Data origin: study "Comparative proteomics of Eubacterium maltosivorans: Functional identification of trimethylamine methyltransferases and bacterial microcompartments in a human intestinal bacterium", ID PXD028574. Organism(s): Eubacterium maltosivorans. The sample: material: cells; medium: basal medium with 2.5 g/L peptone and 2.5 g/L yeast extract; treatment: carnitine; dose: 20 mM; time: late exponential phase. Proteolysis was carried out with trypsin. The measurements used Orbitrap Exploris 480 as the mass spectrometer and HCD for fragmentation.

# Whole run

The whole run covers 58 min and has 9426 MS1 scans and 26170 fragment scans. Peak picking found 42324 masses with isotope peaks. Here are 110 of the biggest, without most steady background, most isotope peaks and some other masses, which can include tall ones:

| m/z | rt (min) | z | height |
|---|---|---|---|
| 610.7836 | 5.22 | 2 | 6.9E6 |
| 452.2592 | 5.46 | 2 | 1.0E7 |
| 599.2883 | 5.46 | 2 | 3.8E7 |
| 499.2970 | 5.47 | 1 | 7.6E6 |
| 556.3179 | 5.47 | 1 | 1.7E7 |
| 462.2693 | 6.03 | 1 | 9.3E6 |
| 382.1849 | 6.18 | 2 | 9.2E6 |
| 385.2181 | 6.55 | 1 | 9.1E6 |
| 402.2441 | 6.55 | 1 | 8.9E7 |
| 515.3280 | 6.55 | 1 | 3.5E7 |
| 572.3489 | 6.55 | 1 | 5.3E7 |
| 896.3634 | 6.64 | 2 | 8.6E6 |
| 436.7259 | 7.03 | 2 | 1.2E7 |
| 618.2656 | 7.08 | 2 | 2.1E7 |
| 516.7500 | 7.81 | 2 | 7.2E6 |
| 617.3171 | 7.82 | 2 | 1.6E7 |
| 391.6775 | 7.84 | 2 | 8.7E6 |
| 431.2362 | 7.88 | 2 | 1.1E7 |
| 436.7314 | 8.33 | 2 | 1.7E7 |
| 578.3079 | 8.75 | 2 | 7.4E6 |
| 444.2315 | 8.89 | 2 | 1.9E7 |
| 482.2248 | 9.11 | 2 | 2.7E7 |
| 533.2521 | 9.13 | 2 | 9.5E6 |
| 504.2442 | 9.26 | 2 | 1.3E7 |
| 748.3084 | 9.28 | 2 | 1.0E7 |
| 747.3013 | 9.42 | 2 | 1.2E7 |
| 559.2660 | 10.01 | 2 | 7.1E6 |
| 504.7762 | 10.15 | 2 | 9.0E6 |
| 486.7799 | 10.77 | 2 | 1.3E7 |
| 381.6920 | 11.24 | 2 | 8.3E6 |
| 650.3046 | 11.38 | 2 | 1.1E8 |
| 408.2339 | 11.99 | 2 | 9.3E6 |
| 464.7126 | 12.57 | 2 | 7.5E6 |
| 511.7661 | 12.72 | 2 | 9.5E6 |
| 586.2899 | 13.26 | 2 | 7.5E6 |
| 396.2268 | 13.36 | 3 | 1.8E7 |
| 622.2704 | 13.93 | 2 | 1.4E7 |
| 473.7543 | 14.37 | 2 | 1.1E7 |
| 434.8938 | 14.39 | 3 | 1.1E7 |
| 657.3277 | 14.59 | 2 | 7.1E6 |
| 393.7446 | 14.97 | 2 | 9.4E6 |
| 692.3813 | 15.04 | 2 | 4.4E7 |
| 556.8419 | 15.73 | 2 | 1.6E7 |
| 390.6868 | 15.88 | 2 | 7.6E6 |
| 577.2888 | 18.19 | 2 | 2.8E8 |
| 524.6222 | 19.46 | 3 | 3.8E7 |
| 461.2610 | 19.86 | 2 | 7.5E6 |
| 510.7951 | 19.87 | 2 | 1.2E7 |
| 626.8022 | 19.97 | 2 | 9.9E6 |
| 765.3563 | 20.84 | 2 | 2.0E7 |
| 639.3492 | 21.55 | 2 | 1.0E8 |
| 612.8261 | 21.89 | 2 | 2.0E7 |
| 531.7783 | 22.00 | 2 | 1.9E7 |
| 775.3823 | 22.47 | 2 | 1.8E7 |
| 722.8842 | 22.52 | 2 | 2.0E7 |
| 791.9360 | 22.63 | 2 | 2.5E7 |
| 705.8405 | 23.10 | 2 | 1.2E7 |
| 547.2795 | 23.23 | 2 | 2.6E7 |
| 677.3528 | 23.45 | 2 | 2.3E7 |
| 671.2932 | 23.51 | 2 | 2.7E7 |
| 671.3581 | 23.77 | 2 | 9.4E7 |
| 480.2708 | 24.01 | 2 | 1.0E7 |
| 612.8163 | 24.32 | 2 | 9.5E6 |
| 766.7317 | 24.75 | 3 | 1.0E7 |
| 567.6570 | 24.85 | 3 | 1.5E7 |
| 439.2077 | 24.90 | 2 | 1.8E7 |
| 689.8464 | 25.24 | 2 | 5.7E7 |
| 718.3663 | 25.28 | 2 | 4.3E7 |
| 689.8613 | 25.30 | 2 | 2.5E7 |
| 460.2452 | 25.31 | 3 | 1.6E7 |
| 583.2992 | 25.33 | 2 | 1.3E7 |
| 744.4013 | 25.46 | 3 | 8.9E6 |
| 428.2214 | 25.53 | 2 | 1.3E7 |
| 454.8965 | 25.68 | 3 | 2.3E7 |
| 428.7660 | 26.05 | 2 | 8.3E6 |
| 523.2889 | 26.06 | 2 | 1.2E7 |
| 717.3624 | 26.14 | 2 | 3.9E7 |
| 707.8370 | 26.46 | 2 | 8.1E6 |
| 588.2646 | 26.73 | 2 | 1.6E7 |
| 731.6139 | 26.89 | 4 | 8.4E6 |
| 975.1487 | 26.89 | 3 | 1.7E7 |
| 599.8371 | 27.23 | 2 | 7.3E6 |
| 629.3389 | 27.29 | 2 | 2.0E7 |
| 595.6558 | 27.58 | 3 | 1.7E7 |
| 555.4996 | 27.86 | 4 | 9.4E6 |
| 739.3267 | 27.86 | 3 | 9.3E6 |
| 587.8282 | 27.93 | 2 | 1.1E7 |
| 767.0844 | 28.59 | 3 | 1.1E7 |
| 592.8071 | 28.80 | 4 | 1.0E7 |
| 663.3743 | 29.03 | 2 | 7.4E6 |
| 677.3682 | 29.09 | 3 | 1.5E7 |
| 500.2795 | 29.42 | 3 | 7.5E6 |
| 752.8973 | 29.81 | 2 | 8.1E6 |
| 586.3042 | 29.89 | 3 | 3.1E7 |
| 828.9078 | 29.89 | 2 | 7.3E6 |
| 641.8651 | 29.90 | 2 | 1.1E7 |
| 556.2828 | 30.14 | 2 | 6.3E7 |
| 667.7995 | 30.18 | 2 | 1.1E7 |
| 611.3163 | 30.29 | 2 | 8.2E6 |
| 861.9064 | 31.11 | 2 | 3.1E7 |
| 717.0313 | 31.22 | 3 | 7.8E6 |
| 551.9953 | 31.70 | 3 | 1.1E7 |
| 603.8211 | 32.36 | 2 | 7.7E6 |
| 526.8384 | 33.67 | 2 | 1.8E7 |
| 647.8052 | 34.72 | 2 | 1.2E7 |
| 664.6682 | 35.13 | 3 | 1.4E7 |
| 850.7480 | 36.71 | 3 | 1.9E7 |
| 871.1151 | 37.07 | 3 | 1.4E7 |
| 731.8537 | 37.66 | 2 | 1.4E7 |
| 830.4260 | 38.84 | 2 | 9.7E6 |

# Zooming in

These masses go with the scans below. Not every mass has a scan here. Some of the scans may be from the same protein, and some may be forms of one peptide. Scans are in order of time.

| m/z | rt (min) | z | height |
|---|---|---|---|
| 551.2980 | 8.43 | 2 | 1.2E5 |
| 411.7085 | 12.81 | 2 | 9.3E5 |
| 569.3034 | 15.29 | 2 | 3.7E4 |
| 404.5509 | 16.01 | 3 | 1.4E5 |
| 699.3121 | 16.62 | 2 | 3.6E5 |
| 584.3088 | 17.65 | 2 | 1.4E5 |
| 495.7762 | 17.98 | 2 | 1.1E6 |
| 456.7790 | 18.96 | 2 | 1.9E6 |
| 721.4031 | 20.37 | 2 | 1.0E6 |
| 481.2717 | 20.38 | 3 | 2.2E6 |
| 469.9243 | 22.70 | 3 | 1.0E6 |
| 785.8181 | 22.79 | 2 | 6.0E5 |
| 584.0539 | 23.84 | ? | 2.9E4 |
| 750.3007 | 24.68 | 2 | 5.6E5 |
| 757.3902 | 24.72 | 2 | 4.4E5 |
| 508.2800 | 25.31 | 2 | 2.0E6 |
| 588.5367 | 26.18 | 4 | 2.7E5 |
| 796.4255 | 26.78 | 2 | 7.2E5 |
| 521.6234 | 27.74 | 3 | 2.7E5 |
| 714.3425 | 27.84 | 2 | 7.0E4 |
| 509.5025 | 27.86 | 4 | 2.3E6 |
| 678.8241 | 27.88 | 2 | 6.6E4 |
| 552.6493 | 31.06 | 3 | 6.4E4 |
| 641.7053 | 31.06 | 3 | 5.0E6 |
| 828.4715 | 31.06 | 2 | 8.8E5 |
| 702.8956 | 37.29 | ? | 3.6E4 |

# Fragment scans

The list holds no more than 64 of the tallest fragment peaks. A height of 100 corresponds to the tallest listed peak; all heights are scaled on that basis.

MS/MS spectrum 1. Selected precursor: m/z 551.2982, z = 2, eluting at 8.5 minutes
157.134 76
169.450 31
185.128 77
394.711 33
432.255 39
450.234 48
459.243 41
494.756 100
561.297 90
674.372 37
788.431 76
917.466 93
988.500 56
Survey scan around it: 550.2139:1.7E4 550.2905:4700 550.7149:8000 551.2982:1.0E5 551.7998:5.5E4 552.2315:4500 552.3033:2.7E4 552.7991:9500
Peak annotations:
157.134 → a2
185.128 → b2
394.711 → y6^2
432.255 → y3
450.234 → y7-H2O^2
459.243 → y7^2
494.756 → y8^2
561.297 → y4
674.372 → y5
788.431 → y6
917.466 → y7
988.500 → y8
Sequence: LAENIEKER (99%)

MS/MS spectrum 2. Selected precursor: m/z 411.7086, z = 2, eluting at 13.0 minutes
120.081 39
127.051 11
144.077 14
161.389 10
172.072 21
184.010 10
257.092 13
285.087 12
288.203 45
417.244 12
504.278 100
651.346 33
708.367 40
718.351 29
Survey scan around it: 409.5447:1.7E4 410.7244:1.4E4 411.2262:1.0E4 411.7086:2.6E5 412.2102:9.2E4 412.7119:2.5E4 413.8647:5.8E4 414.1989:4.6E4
Peak annotations:
120.081 → immonium F
144.077 → a2
172.072 → b2
288.203 → y2
417.244 → y3
504.278 → y4
651.346 → y5
708.367 → y6
Sequence: NGFSEIR (99%)

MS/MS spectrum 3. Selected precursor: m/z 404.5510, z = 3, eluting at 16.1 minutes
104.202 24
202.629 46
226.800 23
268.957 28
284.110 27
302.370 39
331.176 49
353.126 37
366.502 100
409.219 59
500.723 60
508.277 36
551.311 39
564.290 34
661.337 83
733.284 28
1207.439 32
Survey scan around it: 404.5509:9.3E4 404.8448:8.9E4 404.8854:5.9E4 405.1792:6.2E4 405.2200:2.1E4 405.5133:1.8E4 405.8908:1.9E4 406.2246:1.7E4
Peak annotations:
202.629 → b3-H2O^2
331.176 → y5^2
551.311 → b4
564.290 → y4
661.337 → y5
Sequence: RKHEPFQNR (90%)

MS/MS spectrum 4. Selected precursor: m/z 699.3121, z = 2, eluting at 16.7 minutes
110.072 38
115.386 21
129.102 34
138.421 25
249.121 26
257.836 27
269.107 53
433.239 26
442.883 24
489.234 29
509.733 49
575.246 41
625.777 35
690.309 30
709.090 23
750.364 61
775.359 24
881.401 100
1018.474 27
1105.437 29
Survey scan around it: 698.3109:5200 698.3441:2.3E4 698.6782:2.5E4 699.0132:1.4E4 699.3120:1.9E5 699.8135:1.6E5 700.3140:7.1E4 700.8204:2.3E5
Peak annotations:
110.072 → immonium H
129.102 → y1-H2O
249.121 → b2
269.107 → internal MH
433.239 → y4
509.733 → y9^2
575.246 → y10^2
625.777 → y11^2
690.309 → parent-H2O^2
750.364 → y7
881.401 → y8
1018.474 → y9
1105.437 → b10-H2O
Sequence: FTMHMTTDASQK (99%)

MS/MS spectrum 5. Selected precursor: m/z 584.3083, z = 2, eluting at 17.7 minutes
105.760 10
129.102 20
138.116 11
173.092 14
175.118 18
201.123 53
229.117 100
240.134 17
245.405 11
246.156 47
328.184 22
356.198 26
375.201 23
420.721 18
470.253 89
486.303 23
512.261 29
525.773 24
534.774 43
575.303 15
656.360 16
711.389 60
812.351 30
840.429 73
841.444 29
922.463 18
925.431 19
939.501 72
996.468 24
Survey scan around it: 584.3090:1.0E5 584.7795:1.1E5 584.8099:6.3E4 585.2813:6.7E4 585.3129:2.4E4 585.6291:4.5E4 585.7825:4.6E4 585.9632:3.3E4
Peak annotations:
175.118 → y1
201.123 → a2
229.117 → b2
246.156 → y2
328.184 → b3
356.198 → y6^2
375.201 → y3
420.721 → y7^2
470.253 → y8^2
512.261 → y4
525.773 → y9-H2O^2
534.774 → y9^2
575.303 → parent-H2O^2
656.360 → b6
711.389 → y6
840.429 → y7
922.463 → b8
939.501 → y8
Sequence: VEVEKAHEAR (99%)

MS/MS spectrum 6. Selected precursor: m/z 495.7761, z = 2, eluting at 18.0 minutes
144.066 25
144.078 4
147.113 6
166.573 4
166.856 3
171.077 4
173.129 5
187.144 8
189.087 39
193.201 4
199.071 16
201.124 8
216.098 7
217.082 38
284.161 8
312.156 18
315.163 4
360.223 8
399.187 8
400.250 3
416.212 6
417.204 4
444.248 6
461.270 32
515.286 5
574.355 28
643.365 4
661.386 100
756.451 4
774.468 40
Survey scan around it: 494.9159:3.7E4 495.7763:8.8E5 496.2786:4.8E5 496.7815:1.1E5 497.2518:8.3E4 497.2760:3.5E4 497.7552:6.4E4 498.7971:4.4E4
Peak annotations:
147.113 → y1
173.129 → internal LS-CO
189.087 → a2
199.071 → b2-H2O
201.124 → internal LS
216.098 → internal TN
217.082 → b2
312.156 → b3-H2O
315.163 → internal TNV
360.223 → y3
399.187 → b4-H2O
416.212 → internal SITN
444.248 → y4-NH3
461.270 → y4
574.355 → y5
661.386 → y6
756.451 → y7-H2O
774.468 → y7
Sequence: DTLSITNVK (99%)

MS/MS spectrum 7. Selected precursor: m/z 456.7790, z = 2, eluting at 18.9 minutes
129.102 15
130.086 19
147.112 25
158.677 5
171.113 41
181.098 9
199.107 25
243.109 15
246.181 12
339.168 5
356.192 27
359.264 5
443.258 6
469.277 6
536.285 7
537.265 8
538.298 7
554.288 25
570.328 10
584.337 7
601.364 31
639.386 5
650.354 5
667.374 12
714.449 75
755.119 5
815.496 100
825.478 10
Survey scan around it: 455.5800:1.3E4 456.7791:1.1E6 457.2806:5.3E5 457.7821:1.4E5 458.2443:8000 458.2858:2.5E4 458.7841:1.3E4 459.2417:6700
Peak annotations:
129.102 → y1-H2O
130.086 → y1-NH3
147.112 → y1
171.113 → a2
181.098 → b2-H2O
199.107 → b2
243.109 → internal NQ
246.181 → y2
356.192 → internal INQ
359.264 → y3
469.277 → internal INQL
536.285 → b5-H2O
537.265 → b5-NH3
554.288 → b5
584.337 → y5-NH3
601.364 → y5
650.354 → b6-NH3
667.374 → b6
714.449 → y6
815.496 → y7
Sequence: PTINQLVK (99%)

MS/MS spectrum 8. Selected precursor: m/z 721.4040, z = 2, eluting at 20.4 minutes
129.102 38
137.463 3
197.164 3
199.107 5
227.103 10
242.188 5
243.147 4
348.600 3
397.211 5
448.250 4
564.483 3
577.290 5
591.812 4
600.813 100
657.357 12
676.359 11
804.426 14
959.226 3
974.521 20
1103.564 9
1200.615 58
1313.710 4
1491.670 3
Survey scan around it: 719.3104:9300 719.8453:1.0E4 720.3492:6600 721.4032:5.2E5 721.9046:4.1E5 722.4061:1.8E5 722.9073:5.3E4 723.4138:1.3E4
Peak annotations:
199.107 → internal PE-CO
227.103 → internal PE
242.188 → b2
448.250 → y4
577.290 → y5
591.812 → y11-H2O^2
600.813 → y11^2
657.357 → y12^2
676.359 → y6
804.426 → y7
974.521 → y9
1103.564 → y10
1200.615 → y11
1313.710 → y12
Sequence: KLPEGLQVETTAR (99%)

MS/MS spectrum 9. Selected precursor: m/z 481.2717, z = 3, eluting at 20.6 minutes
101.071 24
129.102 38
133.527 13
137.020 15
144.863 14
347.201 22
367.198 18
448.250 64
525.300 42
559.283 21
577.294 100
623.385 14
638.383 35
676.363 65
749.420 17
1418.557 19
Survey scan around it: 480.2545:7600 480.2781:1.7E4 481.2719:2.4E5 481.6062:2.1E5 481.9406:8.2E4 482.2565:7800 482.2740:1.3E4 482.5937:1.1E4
The same neutral mass as scan 8, in a different charge state and at about the same time. Recurring here: scan 8's y4, y5 and y6.
Peak annotations:
101.071 → immonium Q
347.201 → y3
448.250 → y4
525.300 → b5
559.283 → y5-H2O
577.294 → y5
638.383 → b6
676.363 → y6
749.420 → b7-NH3
Sequence: KLPEGLQVETTAR (99%)

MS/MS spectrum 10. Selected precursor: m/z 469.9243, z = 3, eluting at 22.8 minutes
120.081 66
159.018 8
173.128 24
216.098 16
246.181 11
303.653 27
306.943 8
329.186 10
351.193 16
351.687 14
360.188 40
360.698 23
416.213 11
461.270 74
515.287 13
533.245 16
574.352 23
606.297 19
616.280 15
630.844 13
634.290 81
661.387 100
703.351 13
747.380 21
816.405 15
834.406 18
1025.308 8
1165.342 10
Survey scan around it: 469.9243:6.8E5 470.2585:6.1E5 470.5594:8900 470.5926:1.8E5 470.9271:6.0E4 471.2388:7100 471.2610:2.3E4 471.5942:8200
Compared with scan 6, this peptide measures about 417.21 Da heavier. Recurring here: scan 6's y4, y5 and y6. Shifted by that mass: scan 6's b2 to 634.290 (b5 here).
Peak annotations:
120.081 → immonium F
216.098 → internal TN
246.181 → y2
416.213 → internal SITN
461.270 → y4
533.245 → b4
574.352 → y5
606.297 → a5
616.280 → b5-H2O
630.844 → y11^2
634.290 → b5
661.387 → y6
747.380 → b6
816.405 → b7-H2O
834.406 → b7
Sequence: FNRDTLSITNVK (99%)

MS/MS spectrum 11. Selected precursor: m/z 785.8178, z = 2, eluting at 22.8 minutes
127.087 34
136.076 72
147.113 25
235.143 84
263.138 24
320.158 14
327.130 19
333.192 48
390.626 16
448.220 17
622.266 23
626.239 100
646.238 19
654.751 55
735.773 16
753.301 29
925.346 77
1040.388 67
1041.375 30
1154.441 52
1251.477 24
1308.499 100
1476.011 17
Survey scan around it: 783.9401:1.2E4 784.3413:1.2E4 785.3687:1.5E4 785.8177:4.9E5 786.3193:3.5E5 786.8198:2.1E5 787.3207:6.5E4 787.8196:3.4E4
Peak annotations:
136.076 → immonium Y
147.113 → y1
235.143 → a2
263.138 → b2
320.158 → b3
327.130 → internal PND
333.192 → y2
448.220 → y3
622.266 → y4
626.239 → y10^2
646.238 → y11-NH3^2
654.751 → y11^2
753.301 → y5
925.346 → y7
1040.388 → y8
1154.441 → y9
1251.477 → y10
1308.499 → y11
Sequence: VYGPNDGDMC[+71.0371]DWK (90%)

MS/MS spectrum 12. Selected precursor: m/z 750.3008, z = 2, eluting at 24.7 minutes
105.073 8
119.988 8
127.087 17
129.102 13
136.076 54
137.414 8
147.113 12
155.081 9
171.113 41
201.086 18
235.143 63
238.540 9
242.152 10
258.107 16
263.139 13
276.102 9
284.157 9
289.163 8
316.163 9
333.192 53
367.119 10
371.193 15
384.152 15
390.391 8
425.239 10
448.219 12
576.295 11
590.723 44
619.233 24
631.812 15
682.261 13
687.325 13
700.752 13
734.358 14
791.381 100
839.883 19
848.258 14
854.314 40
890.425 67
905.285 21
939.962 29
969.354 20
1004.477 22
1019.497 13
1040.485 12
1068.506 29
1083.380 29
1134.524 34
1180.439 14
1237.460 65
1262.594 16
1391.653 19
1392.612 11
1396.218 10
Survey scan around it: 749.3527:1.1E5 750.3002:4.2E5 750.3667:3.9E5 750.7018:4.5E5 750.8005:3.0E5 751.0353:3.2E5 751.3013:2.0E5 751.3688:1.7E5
Compared with scan 11, the neutral mass is about 71.03 Da lighter. The peaks in common include scan 11's b2, y1, y2 and y3. Moved by the same mass, divided by the ion's charge: that scan's y5 to 682.261, y7 to 854.314, y10 to 1180.439, y10^2 to 590.723, y11 to 1237.460.
Peak annotations:
129.102 → y1-H2O
136.076 → immonium Y
147.113 → y1
235.143 → a2
263.139 → b2
316.163 → y2-NH3
333.192 → y2
384.152 → internal GPND
448.219 → y3
590.723 → y10^2
619.233 → y11^2
682.261 → y5
854.314 → y7
1083.380 → y9
1180.439 → y10
1237.460 → y11
Sequence: VYGPNDGDMCDWK (99%)

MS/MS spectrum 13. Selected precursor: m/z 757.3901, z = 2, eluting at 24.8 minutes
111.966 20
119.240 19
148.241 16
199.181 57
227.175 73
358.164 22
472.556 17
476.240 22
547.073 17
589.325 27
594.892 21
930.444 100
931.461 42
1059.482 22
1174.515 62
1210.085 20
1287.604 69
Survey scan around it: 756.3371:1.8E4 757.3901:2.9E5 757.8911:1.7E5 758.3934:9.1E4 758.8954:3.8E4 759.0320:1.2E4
Peak annotations:
199.181 → a2
227.175 → b2
476.240 → y5
589.325 → y6
930.444 → y9
1059.482 → y10
1174.515 → y11
1287.604 → y12
Sequence: ILLDEPEDLGGTNK (90%)

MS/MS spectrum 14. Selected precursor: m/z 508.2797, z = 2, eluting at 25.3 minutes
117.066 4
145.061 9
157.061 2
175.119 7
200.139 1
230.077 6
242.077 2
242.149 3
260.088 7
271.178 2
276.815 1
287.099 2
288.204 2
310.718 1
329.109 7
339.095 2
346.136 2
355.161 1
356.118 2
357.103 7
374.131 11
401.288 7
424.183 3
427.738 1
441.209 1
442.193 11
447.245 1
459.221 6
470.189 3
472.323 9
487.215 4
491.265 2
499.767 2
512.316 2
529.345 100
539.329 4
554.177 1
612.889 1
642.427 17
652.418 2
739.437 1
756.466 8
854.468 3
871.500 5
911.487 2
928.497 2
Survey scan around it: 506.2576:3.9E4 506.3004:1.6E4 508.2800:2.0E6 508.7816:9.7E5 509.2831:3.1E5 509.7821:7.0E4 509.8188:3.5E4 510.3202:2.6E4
Peak annotations:
117.066 → a2
145.061 → b2
175.119 → y1
230.077 → internal DN
242.077 → b3-H2O
242.149 → internal IGA
260.088 → b3
271.178 → y2-NH3
287.099 → internal GDN
288.204 → y2
346.136 → a4
356.118 → b4-H2O
357.103 → b4-NH3
374.131 → b4
401.288 → y3
427.738 → y8-NH3^2
459.221 → a5
470.189 → b5-NH3
472.323 → y4
487.215 → b5
499.767 → parent-NH3^2
512.316 → y5-NH3
529.345 → y5
642.427 → y6
739.437 → y7-NH3
756.466 → y7
854.468 → y8-NH3
871.500 → y8
911.487 → y9-NH3
Sequence: SGDNIGALLR (99%)

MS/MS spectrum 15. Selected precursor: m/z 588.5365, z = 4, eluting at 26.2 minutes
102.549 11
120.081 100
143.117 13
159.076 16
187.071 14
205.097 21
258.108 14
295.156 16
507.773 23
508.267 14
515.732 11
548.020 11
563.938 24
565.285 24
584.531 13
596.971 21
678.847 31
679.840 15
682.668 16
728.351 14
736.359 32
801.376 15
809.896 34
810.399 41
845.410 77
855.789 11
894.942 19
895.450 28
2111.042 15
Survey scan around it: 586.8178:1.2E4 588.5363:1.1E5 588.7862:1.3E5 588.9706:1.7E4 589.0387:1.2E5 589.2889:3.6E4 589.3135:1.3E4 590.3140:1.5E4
Peak annotations:
120.081 → immonium F
159.076 → internal GT
187.071 → internal GE
205.097 → b2
258.108 → internal GEA
295.156 → y4^2
507.773 → y8^2
563.938 → y14^3
565.285 → y9^2
596.971 → y15^3
678.847 → y11^2
682.668 → y18^3
736.359 → y12^2
801.376 → y13-NH3^2
809.896 → y13^2
810.399 → y13^2 M+1
845.410 → y14^2
894.942 → y15^2
895.450 → y15^2 M+1
Sequence: FGTGEAVAFDNIDKAPEERER (99%)

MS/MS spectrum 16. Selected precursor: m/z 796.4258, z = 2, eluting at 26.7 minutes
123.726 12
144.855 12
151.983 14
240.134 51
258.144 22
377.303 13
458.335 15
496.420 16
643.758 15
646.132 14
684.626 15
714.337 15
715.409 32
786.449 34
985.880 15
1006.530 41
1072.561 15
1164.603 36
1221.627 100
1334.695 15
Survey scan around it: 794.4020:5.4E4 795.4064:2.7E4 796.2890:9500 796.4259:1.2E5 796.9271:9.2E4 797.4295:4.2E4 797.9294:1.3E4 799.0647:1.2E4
Peak annotations:
240.134 → b3-H2O
258.144 → b3
715.409 → y6
786.449 → y7
1006.530 → y9
1164.603 → y11
1221.627 → y12
1334.695 → y13
Sequence: ASVIGGTGYAGQELLR (90%)

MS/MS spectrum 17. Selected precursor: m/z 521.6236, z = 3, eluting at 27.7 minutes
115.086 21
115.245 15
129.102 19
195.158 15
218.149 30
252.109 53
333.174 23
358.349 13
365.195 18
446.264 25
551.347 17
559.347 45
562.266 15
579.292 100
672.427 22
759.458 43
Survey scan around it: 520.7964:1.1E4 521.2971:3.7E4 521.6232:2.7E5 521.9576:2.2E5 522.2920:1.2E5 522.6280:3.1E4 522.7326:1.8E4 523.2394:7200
Peak annotations:
129.102 → y1-H2O
218.149 → y2
252.109 → b2
333.174 → y3
365.195 → b3
446.264 → y4
559.347 → y5
562.266 → b5-NH3
579.292 → b5
672.427 → y6
759.458 → y7
Sequence: NHLVDPQSIIIDAK (99%)

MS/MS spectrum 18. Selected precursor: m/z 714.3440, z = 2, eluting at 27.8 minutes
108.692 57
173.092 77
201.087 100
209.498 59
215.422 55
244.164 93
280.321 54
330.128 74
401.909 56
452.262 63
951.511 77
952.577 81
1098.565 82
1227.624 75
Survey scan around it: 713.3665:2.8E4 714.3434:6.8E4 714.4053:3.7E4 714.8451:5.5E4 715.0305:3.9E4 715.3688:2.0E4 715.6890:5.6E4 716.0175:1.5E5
Peak annotations:
173.092 → a2
201.087 → b2
244.164 → y2
330.128 → b3
452.262 → y4
1098.565 → y9
1227.624 → y10
Sequence: AEEFEEQIAHPK (80%)

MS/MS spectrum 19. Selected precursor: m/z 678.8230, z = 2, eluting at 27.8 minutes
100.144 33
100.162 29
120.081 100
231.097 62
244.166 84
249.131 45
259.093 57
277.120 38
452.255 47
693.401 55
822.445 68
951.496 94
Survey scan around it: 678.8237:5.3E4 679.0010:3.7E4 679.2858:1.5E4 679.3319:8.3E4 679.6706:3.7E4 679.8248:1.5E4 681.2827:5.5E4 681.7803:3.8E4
Peak annotations:
120.081 → immonium F
231.097 → a2
244.166 → y2
259.093 → b2
277.120 → internal EF
452.255 → y4
693.401 → y6
822.445 → y7
951.496 → y8
Sequence: EEFEEQIAHPK (99%)

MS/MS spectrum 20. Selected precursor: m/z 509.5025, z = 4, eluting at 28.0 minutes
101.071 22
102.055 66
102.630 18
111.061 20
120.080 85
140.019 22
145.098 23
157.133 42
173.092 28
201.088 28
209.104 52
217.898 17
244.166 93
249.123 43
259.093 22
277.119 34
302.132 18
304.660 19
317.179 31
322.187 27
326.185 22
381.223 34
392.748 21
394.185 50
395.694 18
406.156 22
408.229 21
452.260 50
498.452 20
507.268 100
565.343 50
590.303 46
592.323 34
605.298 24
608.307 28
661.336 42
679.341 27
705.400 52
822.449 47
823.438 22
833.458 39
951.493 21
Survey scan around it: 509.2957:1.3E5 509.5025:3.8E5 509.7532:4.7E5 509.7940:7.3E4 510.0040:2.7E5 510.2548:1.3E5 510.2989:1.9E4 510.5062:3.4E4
Relative to scan 19, the neutral mass is about 678.35 Da heavier. The two peak together, so the shorter may have broken off the longer in the ion source. Recurring here: that scan's y2, y4, y7 and y8.
Peak annotations:
101.071 → immonium Q
102.055 → immonium E
120.080 → immonium F
145.098 → internal TA-CO
173.092 → internal TA
201.088 → internal AE
209.104 → b2
244.166 → y2
249.123 → internal EF-CO
259.093 → internal EE
277.119 → internal EF
302.132 → internal TAE
304.660 → b7^2
322.187 → internal IAH
381.223 → y3
394.185 → b5
395.694 → b9-H2O^2
452.260 → y4
507.268 → b6
565.343 → y5
590.303 → b7-H2O
605.298 → y10-H2O^2
608.307 → b7
661.336 → b8-H2O
679.341 → b8
822.449 → y7
951.493 → y8
Sequence: AHGAGLTAEEFEEQIAHPK (99%)

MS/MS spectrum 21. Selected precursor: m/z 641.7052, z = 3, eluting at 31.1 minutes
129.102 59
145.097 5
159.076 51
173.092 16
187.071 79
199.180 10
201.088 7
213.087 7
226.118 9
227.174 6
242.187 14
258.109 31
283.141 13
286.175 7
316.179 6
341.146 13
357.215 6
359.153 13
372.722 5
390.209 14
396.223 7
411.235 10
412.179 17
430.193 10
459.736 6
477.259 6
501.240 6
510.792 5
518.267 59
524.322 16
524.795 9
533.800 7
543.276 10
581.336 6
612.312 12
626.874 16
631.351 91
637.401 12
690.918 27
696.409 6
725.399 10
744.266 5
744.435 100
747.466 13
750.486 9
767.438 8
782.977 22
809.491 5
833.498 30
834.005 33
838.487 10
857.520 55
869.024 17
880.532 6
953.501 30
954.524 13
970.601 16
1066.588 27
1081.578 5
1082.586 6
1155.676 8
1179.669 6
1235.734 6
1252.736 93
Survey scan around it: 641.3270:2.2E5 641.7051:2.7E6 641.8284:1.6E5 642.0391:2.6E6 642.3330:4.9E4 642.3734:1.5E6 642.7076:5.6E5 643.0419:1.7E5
Peak annotations:
145.097 → internal AT-CO
159.076 → a2
173.092 → internal AT
187.071 → b2
199.180 → internal IL-CO
227.174 → internal IL
242.187 → internal LK
258.109 → b3
283.141 → internal PGQ
286.175 → internal TAL
316.179 → y5^2
341.146 → b4-H2O
357.215 → internal ATAL
359.153 → b4
372.722 → y6^2
390.209 → y3
396.223 → internal PGQI
411.235 → internal KPGQ
412.179 → b5-H2O
430.193 → b5
477.259 → b10^2
501.240 → y4-NH3
518.267 → y4
524.795 → b11-H2O^2
533.800 → b11^2
543.276 → b6
581.336 → b12-H2O^2
626.874 → y11^2
631.351 → y5
690.918 → y12^2
744.435 → y6
747.466 → y13^2
782.977 → y14^2
833.498 → y15^2
834.005 → y15^2 M+1
857.520 → y7
869.024 → y16^2
953.501 → b10
970.601 → y8
1066.588 → b11
1155.676 → y10
1179.669 → b12
1252.736 → y11
Sequence: DAATALKPGQILLLQNTR (99%)

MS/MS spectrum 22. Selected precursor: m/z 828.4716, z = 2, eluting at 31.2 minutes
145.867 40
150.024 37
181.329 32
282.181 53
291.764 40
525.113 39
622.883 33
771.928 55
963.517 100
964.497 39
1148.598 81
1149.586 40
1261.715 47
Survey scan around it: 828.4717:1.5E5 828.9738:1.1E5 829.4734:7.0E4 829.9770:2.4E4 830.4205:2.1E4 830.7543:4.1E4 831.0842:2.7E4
Peak annotations:
282.181 → b3
771.928 → y15^2
963.517 → y9
1148.598 → y11
Sequence: IPALLNAPAGYVTVEK (90%)

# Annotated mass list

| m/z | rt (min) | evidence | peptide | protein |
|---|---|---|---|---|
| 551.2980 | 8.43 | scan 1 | LAENIEKER | Rubrerythrin family protein (A0A4P9C8N2) |
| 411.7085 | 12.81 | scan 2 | NGFSEIR | OsmC family peroxiredoxin (A0A4P9C5M1) |
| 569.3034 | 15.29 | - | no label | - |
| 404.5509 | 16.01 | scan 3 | RKHEPFQNR | short-chain-enoyl-CoA hydratase (A0A4P9CAJ7) |
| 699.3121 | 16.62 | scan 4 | FTMHMTTDASQK | OsmC family peroxiredoxin (A0A4P9C5M1) |
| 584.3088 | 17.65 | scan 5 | VEVEKAHEAR | Rubrerythrin family protein (A0A4P9C8N2) |
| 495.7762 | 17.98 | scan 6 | DTLSITNVK | rbfA |
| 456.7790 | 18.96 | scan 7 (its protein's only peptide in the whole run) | PTINQLVK | rpsL (rests on one peptide) |
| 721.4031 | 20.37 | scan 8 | KLPEGLQVETTAR | OsmC family peroxiredoxin (A0A4P9C5M1) |
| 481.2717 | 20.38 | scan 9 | KLPEGLQVETTAR | OsmC family peroxiredoxin (A0A4P9C5M1) |
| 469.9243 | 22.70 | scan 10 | FNRDTLSITNVK | rbfA |
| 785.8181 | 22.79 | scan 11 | VYGPNDGDMC[+71.0371]DWK | Dihydrodipicolinate reductase (A0A4P9C3A1) |
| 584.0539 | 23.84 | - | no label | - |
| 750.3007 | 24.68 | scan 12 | VYGPNDGDMCDWK | Dihydrodipicolinate reductase (A0A4P9C3A1) |
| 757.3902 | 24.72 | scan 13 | ILLDEPEDLGGTNK | OsmC family peroxiredoxin (A0A4P9C5M1) |
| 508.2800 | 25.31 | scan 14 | SGDNIGALLR | tuf |
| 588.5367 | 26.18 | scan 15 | FGTGEAVAFDNIDKAPEERER | tuf |
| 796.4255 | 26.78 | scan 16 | ASVIGGTGYAGQELLR | argC |
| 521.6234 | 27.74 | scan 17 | NHLVDPQSIIIDAK | argC |
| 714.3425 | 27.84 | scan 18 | AEEFEEQIAHPK (uncertain) | Dihydrodipicolinate reductase (A0A4P9C3A1), if the peptide is right |
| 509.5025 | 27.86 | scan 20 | AHGAGLTAEEFEEQIAHPK | Dihydrodipicolinate reductase (A0A4P9C3A1) |
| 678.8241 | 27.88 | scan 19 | EEFEEQIAHPK | Dihydrodipicolinate reductase (A0A4P9C3A1) |
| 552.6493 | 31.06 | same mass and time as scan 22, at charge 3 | IPALLNAPAGYVTVEK | Dihydrodipicolinate reductase (A0A4P9C3A1) |
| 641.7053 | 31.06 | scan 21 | DAATALKPGQILLLQNTR | pgk |
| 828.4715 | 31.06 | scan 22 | IPALLNAPAGYVTVEK | Dihydrodipicolinate reductase (A0A4P9C3A1) |
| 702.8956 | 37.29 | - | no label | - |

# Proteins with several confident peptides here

- Scans 1 and 5: 2 peptides of Rubrerythrin family protein (CPZ25_011190, A0A4P9C8N2). These scans cover residues 133-142 and 146-154 of its 199 residues.
- Scans 2, 4, 8, 9 and 13: 4 peptides of OsmC family peroxiredoxin (CPZ25_005310, A0A4P9C5M1). These scans cover residues 11-23, 27-40 and 96-114 of its 149 residues.
- Scans 6 and 10: 2 peptides of Ribosome-binding factor A (rbfA, A0A2A5T9X4). These scans cover residues 30-41 of its 130 residues.
- Scans 11, 12, 19, 20 and 22: 4 peptides of Dihydrodipicolinate reductase (CPZ25_000470, A0A4P9C3A1). These scans cover residues 178-196, 273-285 and 313-328 of its 347 residues. Scan 18 may belong here too.
- Scans 14 and 15: 2 peptides of Elongation factor Tu (tuf, A0A2A5TGZ6). These scans cover residues 40-60 and 273-282 of its 397 residues.
- Scans 16 and 17: 2 peptides of N-acetyl-gamma-glutamyl-phosphate reductase (argC, A0A4P9C4X8). These scans cover residues 4-19 and 165-178 of its 346 residues.